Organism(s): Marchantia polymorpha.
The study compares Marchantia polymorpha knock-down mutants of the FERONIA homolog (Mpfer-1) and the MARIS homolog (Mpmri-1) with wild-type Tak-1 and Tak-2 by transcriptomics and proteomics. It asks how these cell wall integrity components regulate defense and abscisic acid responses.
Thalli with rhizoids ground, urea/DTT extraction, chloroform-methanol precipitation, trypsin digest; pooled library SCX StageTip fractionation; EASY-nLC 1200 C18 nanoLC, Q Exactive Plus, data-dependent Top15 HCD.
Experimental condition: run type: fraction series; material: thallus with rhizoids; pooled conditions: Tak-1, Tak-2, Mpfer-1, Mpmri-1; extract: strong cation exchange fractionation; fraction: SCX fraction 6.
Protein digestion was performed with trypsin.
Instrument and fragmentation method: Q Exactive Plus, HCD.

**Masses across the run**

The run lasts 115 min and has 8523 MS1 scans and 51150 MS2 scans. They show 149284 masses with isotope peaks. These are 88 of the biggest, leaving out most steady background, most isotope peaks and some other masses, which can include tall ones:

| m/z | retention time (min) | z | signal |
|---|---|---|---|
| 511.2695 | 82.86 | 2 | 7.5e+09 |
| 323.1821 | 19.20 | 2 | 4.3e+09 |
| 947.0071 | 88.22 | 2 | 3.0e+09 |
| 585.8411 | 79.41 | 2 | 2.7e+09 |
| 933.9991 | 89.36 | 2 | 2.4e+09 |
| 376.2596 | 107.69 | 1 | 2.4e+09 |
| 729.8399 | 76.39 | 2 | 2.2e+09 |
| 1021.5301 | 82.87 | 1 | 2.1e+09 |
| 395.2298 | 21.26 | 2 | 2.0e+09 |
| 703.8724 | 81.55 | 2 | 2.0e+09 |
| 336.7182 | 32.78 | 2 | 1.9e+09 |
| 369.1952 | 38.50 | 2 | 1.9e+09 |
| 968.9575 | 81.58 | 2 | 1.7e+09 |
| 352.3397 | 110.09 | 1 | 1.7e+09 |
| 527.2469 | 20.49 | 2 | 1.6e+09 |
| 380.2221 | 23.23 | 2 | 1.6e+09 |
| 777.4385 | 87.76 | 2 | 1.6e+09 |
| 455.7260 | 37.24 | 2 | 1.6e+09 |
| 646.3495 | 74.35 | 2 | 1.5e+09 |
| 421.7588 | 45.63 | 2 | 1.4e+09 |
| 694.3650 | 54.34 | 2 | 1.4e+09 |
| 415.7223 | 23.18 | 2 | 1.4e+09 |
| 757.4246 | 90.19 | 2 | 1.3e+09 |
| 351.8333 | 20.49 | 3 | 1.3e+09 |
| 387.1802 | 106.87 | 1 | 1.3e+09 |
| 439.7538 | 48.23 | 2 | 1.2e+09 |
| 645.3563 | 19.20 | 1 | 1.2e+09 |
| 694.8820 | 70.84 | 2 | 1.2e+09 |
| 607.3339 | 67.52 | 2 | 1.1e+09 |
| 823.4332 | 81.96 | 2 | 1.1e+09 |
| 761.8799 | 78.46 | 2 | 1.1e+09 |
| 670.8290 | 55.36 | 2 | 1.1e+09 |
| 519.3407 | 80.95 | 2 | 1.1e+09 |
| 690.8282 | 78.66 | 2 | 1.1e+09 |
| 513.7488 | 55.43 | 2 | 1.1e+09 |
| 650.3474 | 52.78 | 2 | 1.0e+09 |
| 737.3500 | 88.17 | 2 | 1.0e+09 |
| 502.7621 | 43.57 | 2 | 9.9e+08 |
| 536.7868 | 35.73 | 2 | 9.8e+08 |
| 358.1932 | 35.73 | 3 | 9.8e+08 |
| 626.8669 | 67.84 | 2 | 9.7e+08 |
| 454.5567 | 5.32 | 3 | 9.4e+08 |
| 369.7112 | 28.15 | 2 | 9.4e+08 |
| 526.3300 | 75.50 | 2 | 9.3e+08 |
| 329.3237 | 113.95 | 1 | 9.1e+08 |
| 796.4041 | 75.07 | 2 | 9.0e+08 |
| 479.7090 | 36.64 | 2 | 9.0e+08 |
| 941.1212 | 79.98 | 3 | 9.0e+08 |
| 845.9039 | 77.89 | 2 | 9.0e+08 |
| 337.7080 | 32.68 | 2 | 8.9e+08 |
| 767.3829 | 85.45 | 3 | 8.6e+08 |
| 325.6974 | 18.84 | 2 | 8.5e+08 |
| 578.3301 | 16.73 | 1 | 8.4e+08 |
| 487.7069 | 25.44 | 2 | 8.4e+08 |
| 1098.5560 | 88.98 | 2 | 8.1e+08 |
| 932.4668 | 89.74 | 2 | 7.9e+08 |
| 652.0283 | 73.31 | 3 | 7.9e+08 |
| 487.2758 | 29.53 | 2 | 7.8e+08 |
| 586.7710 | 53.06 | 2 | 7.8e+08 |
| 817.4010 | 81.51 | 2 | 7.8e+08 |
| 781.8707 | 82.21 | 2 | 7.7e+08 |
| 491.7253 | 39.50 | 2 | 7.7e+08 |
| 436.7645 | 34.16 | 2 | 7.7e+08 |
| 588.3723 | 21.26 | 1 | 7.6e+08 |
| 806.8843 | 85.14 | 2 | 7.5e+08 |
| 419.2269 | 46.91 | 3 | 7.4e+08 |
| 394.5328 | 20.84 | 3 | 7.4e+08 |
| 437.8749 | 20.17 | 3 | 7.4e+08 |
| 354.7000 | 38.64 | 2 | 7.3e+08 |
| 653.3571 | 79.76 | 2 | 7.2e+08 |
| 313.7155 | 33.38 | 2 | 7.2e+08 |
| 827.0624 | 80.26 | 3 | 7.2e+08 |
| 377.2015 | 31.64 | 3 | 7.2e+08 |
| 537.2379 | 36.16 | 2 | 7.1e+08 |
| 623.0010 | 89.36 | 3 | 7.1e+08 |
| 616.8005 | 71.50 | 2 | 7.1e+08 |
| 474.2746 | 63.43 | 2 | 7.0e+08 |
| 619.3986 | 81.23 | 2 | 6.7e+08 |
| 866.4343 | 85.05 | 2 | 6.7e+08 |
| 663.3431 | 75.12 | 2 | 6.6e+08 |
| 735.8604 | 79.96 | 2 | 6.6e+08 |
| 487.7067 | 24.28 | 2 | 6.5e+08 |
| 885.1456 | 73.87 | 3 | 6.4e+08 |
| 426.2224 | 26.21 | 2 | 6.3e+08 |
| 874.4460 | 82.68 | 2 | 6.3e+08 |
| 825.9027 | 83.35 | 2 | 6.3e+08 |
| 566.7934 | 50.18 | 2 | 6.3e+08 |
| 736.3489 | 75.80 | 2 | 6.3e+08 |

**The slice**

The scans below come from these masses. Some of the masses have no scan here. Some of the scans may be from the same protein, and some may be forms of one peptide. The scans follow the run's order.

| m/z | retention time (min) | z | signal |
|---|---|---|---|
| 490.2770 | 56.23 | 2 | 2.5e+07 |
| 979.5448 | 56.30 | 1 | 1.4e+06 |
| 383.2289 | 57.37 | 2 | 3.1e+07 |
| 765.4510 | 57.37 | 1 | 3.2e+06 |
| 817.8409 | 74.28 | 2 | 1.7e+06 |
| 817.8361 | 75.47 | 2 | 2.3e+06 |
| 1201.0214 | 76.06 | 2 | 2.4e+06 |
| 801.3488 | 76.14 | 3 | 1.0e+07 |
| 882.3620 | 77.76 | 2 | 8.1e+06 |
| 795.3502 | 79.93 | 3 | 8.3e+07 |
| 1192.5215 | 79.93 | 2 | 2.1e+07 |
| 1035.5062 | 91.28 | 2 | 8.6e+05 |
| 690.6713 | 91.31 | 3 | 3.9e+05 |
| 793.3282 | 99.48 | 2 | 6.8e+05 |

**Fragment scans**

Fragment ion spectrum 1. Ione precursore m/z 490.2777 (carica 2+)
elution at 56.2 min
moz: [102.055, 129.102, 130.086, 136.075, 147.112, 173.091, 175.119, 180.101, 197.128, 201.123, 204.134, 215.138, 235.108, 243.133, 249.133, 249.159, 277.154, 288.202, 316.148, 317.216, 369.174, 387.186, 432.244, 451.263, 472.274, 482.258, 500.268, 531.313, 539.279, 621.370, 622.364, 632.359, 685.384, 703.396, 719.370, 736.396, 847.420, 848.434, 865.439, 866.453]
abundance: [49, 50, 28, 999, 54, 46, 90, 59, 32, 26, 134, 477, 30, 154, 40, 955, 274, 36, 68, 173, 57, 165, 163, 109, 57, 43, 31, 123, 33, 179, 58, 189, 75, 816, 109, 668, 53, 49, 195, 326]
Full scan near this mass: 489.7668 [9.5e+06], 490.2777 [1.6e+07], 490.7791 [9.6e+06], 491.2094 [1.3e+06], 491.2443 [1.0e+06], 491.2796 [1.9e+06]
Likeliest peptide: LYATVDLGK
Confidence: firm
Protein: Phospholipase D (Mp_3g10710, A0AAF6AZG3)
Identified fragments:
136.075 imm. Y
249.159 a2+
703.396 y7+
866.453 y8+
277.154 b2+
632.359 y6+
317.216 y3+
387.186 int. ATVD
432.244 y4+
204.134 y2+
531.313 y5+
685.384 y7-H2O+
316.148 int. TVD
147.112 y1+
129.102 y1-H2O+
173.091 int. AT
235.108 int. YA
130.086 y1-NH3+
201.123 int. TV

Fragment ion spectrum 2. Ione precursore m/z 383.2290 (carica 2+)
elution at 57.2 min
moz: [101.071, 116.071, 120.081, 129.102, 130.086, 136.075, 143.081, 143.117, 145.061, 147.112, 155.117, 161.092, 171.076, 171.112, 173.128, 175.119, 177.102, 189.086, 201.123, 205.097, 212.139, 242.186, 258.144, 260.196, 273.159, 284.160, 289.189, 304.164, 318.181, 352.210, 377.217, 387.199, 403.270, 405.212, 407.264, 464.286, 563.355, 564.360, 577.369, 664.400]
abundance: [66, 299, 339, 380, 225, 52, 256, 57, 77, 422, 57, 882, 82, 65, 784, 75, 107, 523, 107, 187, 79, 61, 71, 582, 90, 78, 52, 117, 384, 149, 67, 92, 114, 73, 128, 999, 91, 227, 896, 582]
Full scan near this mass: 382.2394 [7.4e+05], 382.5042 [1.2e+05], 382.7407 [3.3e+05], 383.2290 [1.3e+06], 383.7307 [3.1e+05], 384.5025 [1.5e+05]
Likeliest peptide: TSIGFLK
Confidence: firm
Protein: Phospholipase D (Mp_3g10710, A0AAF6AZG3)
Identified fragments:
464.286 y4+
577.369 y5+
161.092 a2+
173.128 int. SI-CO
260.196 y2+
664.400 y6+
189.086 b2+
147.112 y1+
318.181 int. IGF
129.102 y1-H2O+
120.081 imm. F
130.086 y1-NH3+
205.097 int. GF
407.264 y3+
177.102 int. GF-CO
201.123 int. SI
171.076 b2-H2O+
284.160 b3-H2O+
405.212 int. SIGF
258.144 int. SIG
171.112 int. IG
242.186 y2-H2O+
143.117 int. IG-CO
289.189 y5++

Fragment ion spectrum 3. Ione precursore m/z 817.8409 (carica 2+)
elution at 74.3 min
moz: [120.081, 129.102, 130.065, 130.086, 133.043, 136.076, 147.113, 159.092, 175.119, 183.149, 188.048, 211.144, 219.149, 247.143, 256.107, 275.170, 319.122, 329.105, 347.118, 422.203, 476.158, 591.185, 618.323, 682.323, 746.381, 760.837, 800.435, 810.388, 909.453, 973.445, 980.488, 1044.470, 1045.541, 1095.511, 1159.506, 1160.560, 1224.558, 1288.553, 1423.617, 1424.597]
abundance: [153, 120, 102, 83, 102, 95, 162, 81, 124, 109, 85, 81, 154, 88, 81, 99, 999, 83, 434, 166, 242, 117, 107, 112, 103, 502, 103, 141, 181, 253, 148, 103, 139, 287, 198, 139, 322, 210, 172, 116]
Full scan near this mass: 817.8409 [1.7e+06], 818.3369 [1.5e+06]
Likeliest peptide: C(+57.02)WEDAYQM(+15.99)IM(+15.99)GAK
Confidence: good
Protein: Phospholipase D (Mp_3g10710, A0AAF6AZG3)
Identified fragments:
319.122 a2+
347.118 b2+
1224.558 y11-CH4SO+
1095.511 y10-CH4SO+
973.445 y8+
476.158 b3+
1288.553 y11+
1159.506 y10+
909.453 y8-CH4SO+
422.203 y4+
147.113 y1+
980.488 y9-CH4SO+
810.388 y7+
129.102 y1-H2O+
591.185 b4+
682.323 y6+
618.323 y6-CH4SO+
746.381 y7-CH4SO+
1044.470 y9+
133.043 a1+
275.170 y3+
136.076 imm. Y
130.086 y1-NH3+
329.105 b2-H2O+
159.092 imm. W

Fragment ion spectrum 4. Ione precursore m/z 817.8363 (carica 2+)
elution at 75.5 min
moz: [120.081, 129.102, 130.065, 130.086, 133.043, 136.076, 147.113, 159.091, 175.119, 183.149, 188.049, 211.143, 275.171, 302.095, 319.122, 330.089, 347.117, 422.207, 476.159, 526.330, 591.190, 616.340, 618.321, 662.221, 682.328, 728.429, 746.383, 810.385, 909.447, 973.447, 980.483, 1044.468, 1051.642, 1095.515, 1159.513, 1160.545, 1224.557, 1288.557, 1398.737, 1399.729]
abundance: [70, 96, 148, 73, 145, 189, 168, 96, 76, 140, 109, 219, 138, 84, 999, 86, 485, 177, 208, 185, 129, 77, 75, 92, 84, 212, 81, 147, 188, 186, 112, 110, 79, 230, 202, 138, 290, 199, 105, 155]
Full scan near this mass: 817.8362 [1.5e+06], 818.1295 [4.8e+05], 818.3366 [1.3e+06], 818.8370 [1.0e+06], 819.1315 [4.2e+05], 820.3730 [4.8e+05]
Same precursor as scan 3. The peaks in common include scan 3's y1+, y3+, y4+, y6+, y7+, y8+, y10+ and y11+.
Likeliest peptide: C(+57.02)WEDAYQM(+15.99)IM(+15.99)GAK
Confidence: firm
Protein: Phospholipase D (Mp_3g10710, A0AAF6AZG3)
Identified fragments:
319.122 a2+
347.117 b2+
1224.557 y11-CH4SO+
1095.515 y10-CH4SO+
476.159 b3+
1159.513 y10+
1288.557 y11+
136.076 imm. Y
909.447 y8-CH4SO+
973.447 y8+
422.207 y4+
147.113 y1+
810.385 y7+
133.043 a1+
275.171 y3+
591.190 b4+
980.483 y9-CH4SO+
129.102 y1-H2O+
159.091 imm. W
662.221 b5+
682.328 y6+
746.383 y7-CH4SO+
130.086 y1-NH3+

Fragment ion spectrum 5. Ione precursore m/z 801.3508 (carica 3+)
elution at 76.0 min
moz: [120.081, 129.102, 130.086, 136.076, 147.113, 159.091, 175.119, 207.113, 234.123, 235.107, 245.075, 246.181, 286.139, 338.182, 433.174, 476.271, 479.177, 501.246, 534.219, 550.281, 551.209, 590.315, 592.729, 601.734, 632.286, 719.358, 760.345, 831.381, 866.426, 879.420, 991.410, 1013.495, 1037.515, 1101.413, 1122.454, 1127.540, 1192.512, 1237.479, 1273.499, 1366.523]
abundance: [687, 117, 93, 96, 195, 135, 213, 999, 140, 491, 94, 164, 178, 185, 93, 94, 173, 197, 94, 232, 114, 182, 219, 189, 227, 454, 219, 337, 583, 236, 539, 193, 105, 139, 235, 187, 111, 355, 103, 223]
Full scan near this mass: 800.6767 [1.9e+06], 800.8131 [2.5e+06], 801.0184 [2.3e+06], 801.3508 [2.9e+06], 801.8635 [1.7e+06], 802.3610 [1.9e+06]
Likeliest peptide: DGLM(+15.99)ATHDEDTANFFENTEVK isolated at M+2
Confidence: firm
Protein: Phospholipase D (Mp_3g10710, A0AAF6AZG3)
Identified fragments:
120.081 imm. F
866.426 y7+
719.358 y6+
592.729 b11-H2O++
147.113 y1+
1013.495 y8+
601.734 b11++
1127.540 y9+
590.315 y5+
286.139 b3+
246.181 y2+
1101.413 b10+
129.102 y1-H2O+
551.209 b10++
1273.499 b12+
245.075 int. DE
476.271 y4+
130.086 y1-NH3+
433.174 b4+

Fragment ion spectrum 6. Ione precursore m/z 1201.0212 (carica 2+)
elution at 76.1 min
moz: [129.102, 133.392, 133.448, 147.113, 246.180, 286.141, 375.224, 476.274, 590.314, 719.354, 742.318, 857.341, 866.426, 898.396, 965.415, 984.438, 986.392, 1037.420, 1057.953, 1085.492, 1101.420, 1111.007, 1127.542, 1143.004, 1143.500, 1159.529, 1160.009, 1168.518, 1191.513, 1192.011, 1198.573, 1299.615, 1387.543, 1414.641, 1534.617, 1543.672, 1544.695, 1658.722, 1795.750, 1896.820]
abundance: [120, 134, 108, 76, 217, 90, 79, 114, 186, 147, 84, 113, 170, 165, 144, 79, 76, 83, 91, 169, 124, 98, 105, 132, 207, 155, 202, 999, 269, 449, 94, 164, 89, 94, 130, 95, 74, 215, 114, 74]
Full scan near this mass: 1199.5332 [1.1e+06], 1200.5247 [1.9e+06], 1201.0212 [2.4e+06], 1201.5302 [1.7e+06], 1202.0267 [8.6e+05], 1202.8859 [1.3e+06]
Likeliest peptide: DGLM(+15.99)ATHDEDTANFFENTEVK isolated at M+1
Confidence: firm
Protein: Phospholipase D (Mp_3g10710, A0AAF6AZG3)
Identified fragments:
1168.518 p-CH4SO++
1192.011 p-NH3++
1191.513 p-H2O++
246.180 y2+
1658.722 y14+
1143.500 y20++ isotope
590.314 y5+
866.426 y7+
898.396 y15++
1299.615 y11+
719.354 y6+
1143.004 y20++
1534.617 b14+
1101.420 b10+
129.102 y1-H2O+
1795.750 y15+
476.274 y4+
857.341 b8+
1127.542 y9+
1111.007 y20-CH4SO++
1543.672 y13+
1414.641 y12+
1198.573 y10+
1057.953 y18++
286.141 b3+
1387.543 b13+
742.318 b7+
1037.420 b10-CH4SO+
375.224 y3+
984.438 y17++
147.113 y1+
986.392 b9+
1896.820 y16+

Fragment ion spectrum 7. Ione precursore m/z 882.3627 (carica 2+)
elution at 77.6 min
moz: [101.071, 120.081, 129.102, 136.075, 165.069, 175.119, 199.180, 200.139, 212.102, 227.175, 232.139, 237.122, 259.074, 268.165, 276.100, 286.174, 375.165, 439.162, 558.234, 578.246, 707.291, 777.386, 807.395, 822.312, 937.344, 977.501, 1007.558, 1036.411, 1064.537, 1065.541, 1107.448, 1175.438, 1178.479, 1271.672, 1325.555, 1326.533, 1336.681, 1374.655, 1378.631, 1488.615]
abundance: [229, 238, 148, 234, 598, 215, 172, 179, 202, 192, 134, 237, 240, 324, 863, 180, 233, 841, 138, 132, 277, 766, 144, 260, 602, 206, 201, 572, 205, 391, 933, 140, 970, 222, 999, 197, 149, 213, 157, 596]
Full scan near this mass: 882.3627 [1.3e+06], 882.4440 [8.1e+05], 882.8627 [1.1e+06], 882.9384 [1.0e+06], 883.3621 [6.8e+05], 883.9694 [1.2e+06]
Likeliest peptide: M(+15.99)QYFAAVDDEC(+57.02)WGR
Confidence: firm
Protein: Phospholipase D (Mp_3g10710, A0AAF6AZG3)
Identified fragments:
1325.555 y11+
1178.479 y10+
1107.448 y9+
276.100 b2+
439.162 b3+
937.344 y7+
1488.615 y12+
1036.411 y8+
707.291 y5+
822.312 y6+
259.074 b2-NH3+
120.081 imm. F
136.075 imm. Y
375.165 b3-CH4SO+
101.071 imm. Q
175.119 y1+
212.102 b2-CH4SO+
232.139 y2+
578.246 y4+

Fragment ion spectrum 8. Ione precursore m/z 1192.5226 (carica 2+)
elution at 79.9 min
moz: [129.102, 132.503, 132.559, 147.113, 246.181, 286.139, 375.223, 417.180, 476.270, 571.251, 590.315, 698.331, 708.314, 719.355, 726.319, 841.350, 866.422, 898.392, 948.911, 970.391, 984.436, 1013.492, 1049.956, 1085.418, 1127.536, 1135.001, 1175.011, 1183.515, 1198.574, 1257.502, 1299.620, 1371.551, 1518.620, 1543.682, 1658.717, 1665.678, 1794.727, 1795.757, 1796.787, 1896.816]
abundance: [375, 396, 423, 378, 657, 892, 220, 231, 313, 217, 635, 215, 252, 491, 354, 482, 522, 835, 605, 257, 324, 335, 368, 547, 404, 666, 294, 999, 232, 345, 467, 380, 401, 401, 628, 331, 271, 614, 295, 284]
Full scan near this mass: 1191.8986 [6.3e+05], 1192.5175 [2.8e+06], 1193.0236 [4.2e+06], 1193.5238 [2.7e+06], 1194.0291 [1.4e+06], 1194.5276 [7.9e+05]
Likeliest peptide: DGLMATHDEDTANFFENTEVK
Confidence: firm
Protein: Phospholipase D (Mp_3g10710, A0AAF6AZG3)
Identified fragments:
1183.515 p-H2O++
286.139 b3+
898.392 y15++
1135.001 y20++
246.181 y2+
590.315 y5+
1658.717 y14+
1795.757 y15+
948.911 y16++
1085.418 b10+
866.422 y7+
719.355 y6+
841.350 b8+
1299.620 y11+
1127.536 y9+
1543.682 y13+
1518.620 b14+
1371.551 b13+
147.113 y1+
129.102 y1-H2O+
1049.956 y18++
726.319 b7+
1257.502 b12+
1013.492 y8+
1665.678 b15+
984.436 y17++
476.270 y4+
1896.816 y16+
1794.727 b16+
970.391 b9+
708.314 b7-H2O+
1198.574 y10+
417.180 b4+
375.223 y3+
571.251 b6-H2O+
698.331 a7+

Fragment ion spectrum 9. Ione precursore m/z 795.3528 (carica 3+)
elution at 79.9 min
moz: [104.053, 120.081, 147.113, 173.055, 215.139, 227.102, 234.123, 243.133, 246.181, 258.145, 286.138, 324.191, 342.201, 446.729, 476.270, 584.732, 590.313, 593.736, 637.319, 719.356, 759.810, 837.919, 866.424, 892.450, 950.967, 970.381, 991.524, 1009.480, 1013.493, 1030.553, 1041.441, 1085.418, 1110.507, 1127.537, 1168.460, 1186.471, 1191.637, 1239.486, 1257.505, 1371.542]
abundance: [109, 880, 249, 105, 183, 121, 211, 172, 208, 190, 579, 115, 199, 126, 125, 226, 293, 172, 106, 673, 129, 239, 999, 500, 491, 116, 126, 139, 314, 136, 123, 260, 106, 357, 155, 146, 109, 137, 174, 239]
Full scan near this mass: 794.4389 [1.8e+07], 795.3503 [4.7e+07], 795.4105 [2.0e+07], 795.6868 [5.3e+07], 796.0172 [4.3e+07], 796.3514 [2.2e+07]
The same neutral mass as scan 8, at another charge and at about the same time. Recurring here: scan 8's y1+, y2+, y4+, y5+, y6+, y7+, y8+ and y9+.
Likeliest peptide: DGLMATHDEDTANFFENTEVK
Confidence: firm
Protein: Phospholipase D (Mp_3g10710, A0AAF6AZG3)
Identified fragments:
866.424 y7+
120.081 imm. F
719.356 y6+
286.138 b3+
1127.537 y9+
1013.493 y8+
590.313 y5+
1085.418 b10+
147.113 y1+
1371.542 b13+
584.732 b11-H2O++
246.181 y2+
258.145 a3+
1257.505 b12+
593.736 b11++
1168.460 b11-H2O+
1186.471 b11+
1239.486 b12-H2O+
759.810 b14++
476.270 y4+
1041.441 y18-NH3++
104.053 imm. M
1110.507 y9-NH3+
173.055 b2+

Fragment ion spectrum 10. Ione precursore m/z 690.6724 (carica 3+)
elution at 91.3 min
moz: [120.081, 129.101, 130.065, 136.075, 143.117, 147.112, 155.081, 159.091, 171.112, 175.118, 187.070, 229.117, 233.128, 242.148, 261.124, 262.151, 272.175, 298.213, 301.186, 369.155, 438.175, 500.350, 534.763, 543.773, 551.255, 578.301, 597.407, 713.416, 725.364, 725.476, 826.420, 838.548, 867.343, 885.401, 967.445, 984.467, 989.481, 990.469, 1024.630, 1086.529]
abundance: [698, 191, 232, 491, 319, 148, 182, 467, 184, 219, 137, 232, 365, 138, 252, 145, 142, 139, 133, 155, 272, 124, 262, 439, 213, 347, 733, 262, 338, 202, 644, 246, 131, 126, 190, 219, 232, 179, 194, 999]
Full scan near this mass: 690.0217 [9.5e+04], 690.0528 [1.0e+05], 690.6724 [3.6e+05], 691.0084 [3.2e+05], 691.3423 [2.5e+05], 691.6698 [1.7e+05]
Likeliest peptide: GINSPDFPGVPYTFFQQR
Confidence: good
Protein: Phospholipase D (Mp_3g10710, A0AAF6AZG3)
Identified fragments:
1086.529 y8+
120.081 imm. F
826.420 y6+
136.075 imm. Y
543.773 y8++
233.128 int. PY-CO
578.301 y4+
725.364 y5+
143.117 a2+
534.763 y8-H2O++
261.124 int. PY
989.481 y7+
984.467 b10+
175.118 y1+
551.255 int. FFQQ
967.445 b10-NH3+
171.112 b2+
155.081 int. PG
885.401 b9+

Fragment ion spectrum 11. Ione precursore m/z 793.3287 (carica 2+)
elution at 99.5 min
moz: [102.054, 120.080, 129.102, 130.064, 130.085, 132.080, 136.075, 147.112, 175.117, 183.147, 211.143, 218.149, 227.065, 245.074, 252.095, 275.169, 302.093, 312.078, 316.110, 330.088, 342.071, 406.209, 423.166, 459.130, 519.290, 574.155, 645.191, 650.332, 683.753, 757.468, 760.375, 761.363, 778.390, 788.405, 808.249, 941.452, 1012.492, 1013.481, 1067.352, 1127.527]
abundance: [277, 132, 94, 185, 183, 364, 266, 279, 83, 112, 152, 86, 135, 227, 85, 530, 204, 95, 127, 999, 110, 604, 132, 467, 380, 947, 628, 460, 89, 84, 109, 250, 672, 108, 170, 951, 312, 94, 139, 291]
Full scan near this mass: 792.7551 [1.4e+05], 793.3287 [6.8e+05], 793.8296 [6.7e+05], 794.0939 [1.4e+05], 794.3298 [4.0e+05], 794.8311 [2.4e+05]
Likeliest peptide: C(+39.99)WEDAYQMIMGAK
Confidence: fair
Protein: Phospholipase D (Mp_3g10710, A0AAF6AZG3), if the peptide is right
Identified fragments:
330.088 b2+
941.452 y8+
574.155 b4+
778.390 y7+
645.191 b5+
406.209 y4+
275.169 y3+
459.130 b3+
650.332 y6+
519.290 y5+
1012.492 y9+
147.112 y1+
102.054 imm. E
136.075 imm. Y
761.363 y7-NH3+
245.074 int. ED
302.093 a2+
130.085 y1-NH3+
808.249 b6+
1067.352 b8+
227.065 int. ED-H2O
423.166 int. YQM
316.110 int. EDA
312.078 b2-H2O+
129.102 y1-H2O+
218.149 y2+

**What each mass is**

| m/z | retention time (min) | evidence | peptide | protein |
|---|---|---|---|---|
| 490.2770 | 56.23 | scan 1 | LYATVDLGK | Phospholipase D (A0AAF6AZG3) |
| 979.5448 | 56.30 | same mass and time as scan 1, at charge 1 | LYATVDLGK | Phospholipase D (A0AAF6AZG3) |
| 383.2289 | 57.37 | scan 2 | TSIGFLK | Phospholipase D (A0AAF6AZG3) |
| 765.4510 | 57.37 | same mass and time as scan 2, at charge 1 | TSIGFLK | Phospholipase D (A0AAF6AZG3) |
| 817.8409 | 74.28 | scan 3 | C(+57.02)WEDAYQM(+15.99)IM(+15.99)GAK | Phospholipase D (A0AAF6AZG3) |
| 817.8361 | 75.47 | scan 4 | C(+57.02)WEDAYQM(+15.99)IM(+15.99)GAK | Phospholipase D (A0AAF6AZG3) |
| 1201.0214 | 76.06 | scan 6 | DGLM(+15.99)ATHDEDTANFFENTEVK isolated at M+1 | Phospholipase D (A0AAF6AZG3) |
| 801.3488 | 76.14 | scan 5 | DGLM(+15.99)ATHDEDTANFFENTEVK isolated at M+2 | Phospholipase D (A0AAF6AZG3) |
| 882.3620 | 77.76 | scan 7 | M(+15.99)QYFAAVDDEC(+57.02)WGR | Phospholipase D (A0AAF6AZG3) |
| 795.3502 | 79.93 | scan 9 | DGLMATHDEDTANFFENTEVK | Phospholipase D (A0AAF6AZG3) |
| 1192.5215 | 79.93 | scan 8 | DGLMATHDEDTANFFENTEVK | Phospholipase D (A0AAF6AZG3) |
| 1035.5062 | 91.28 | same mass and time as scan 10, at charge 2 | GINSPDFPGVPYTFFQQR | Phospholipase D (A0AAF6AZG3) |
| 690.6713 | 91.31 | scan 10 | GINSPDFPGVPYTFFQQR | Phospholipase D (A0AAF6AZG3) |
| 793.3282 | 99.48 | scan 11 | C(+39.99)WEDAYQMIMGAK (uncertain) | Phospholipase D (A0AAF6AZG3), if the peptide is right |

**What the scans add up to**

- Scans 1, 2, 3, 4, 5, 6, 7, 8, 9 and 10: 6 peptides of Phospholipase D (Mp_3g10710, A0AAF6AZG3). These scans cover residues 54-62, 151-182, 215-227, 282-288 and 290-310 of its 812 residues. Scan 11 may belong here too.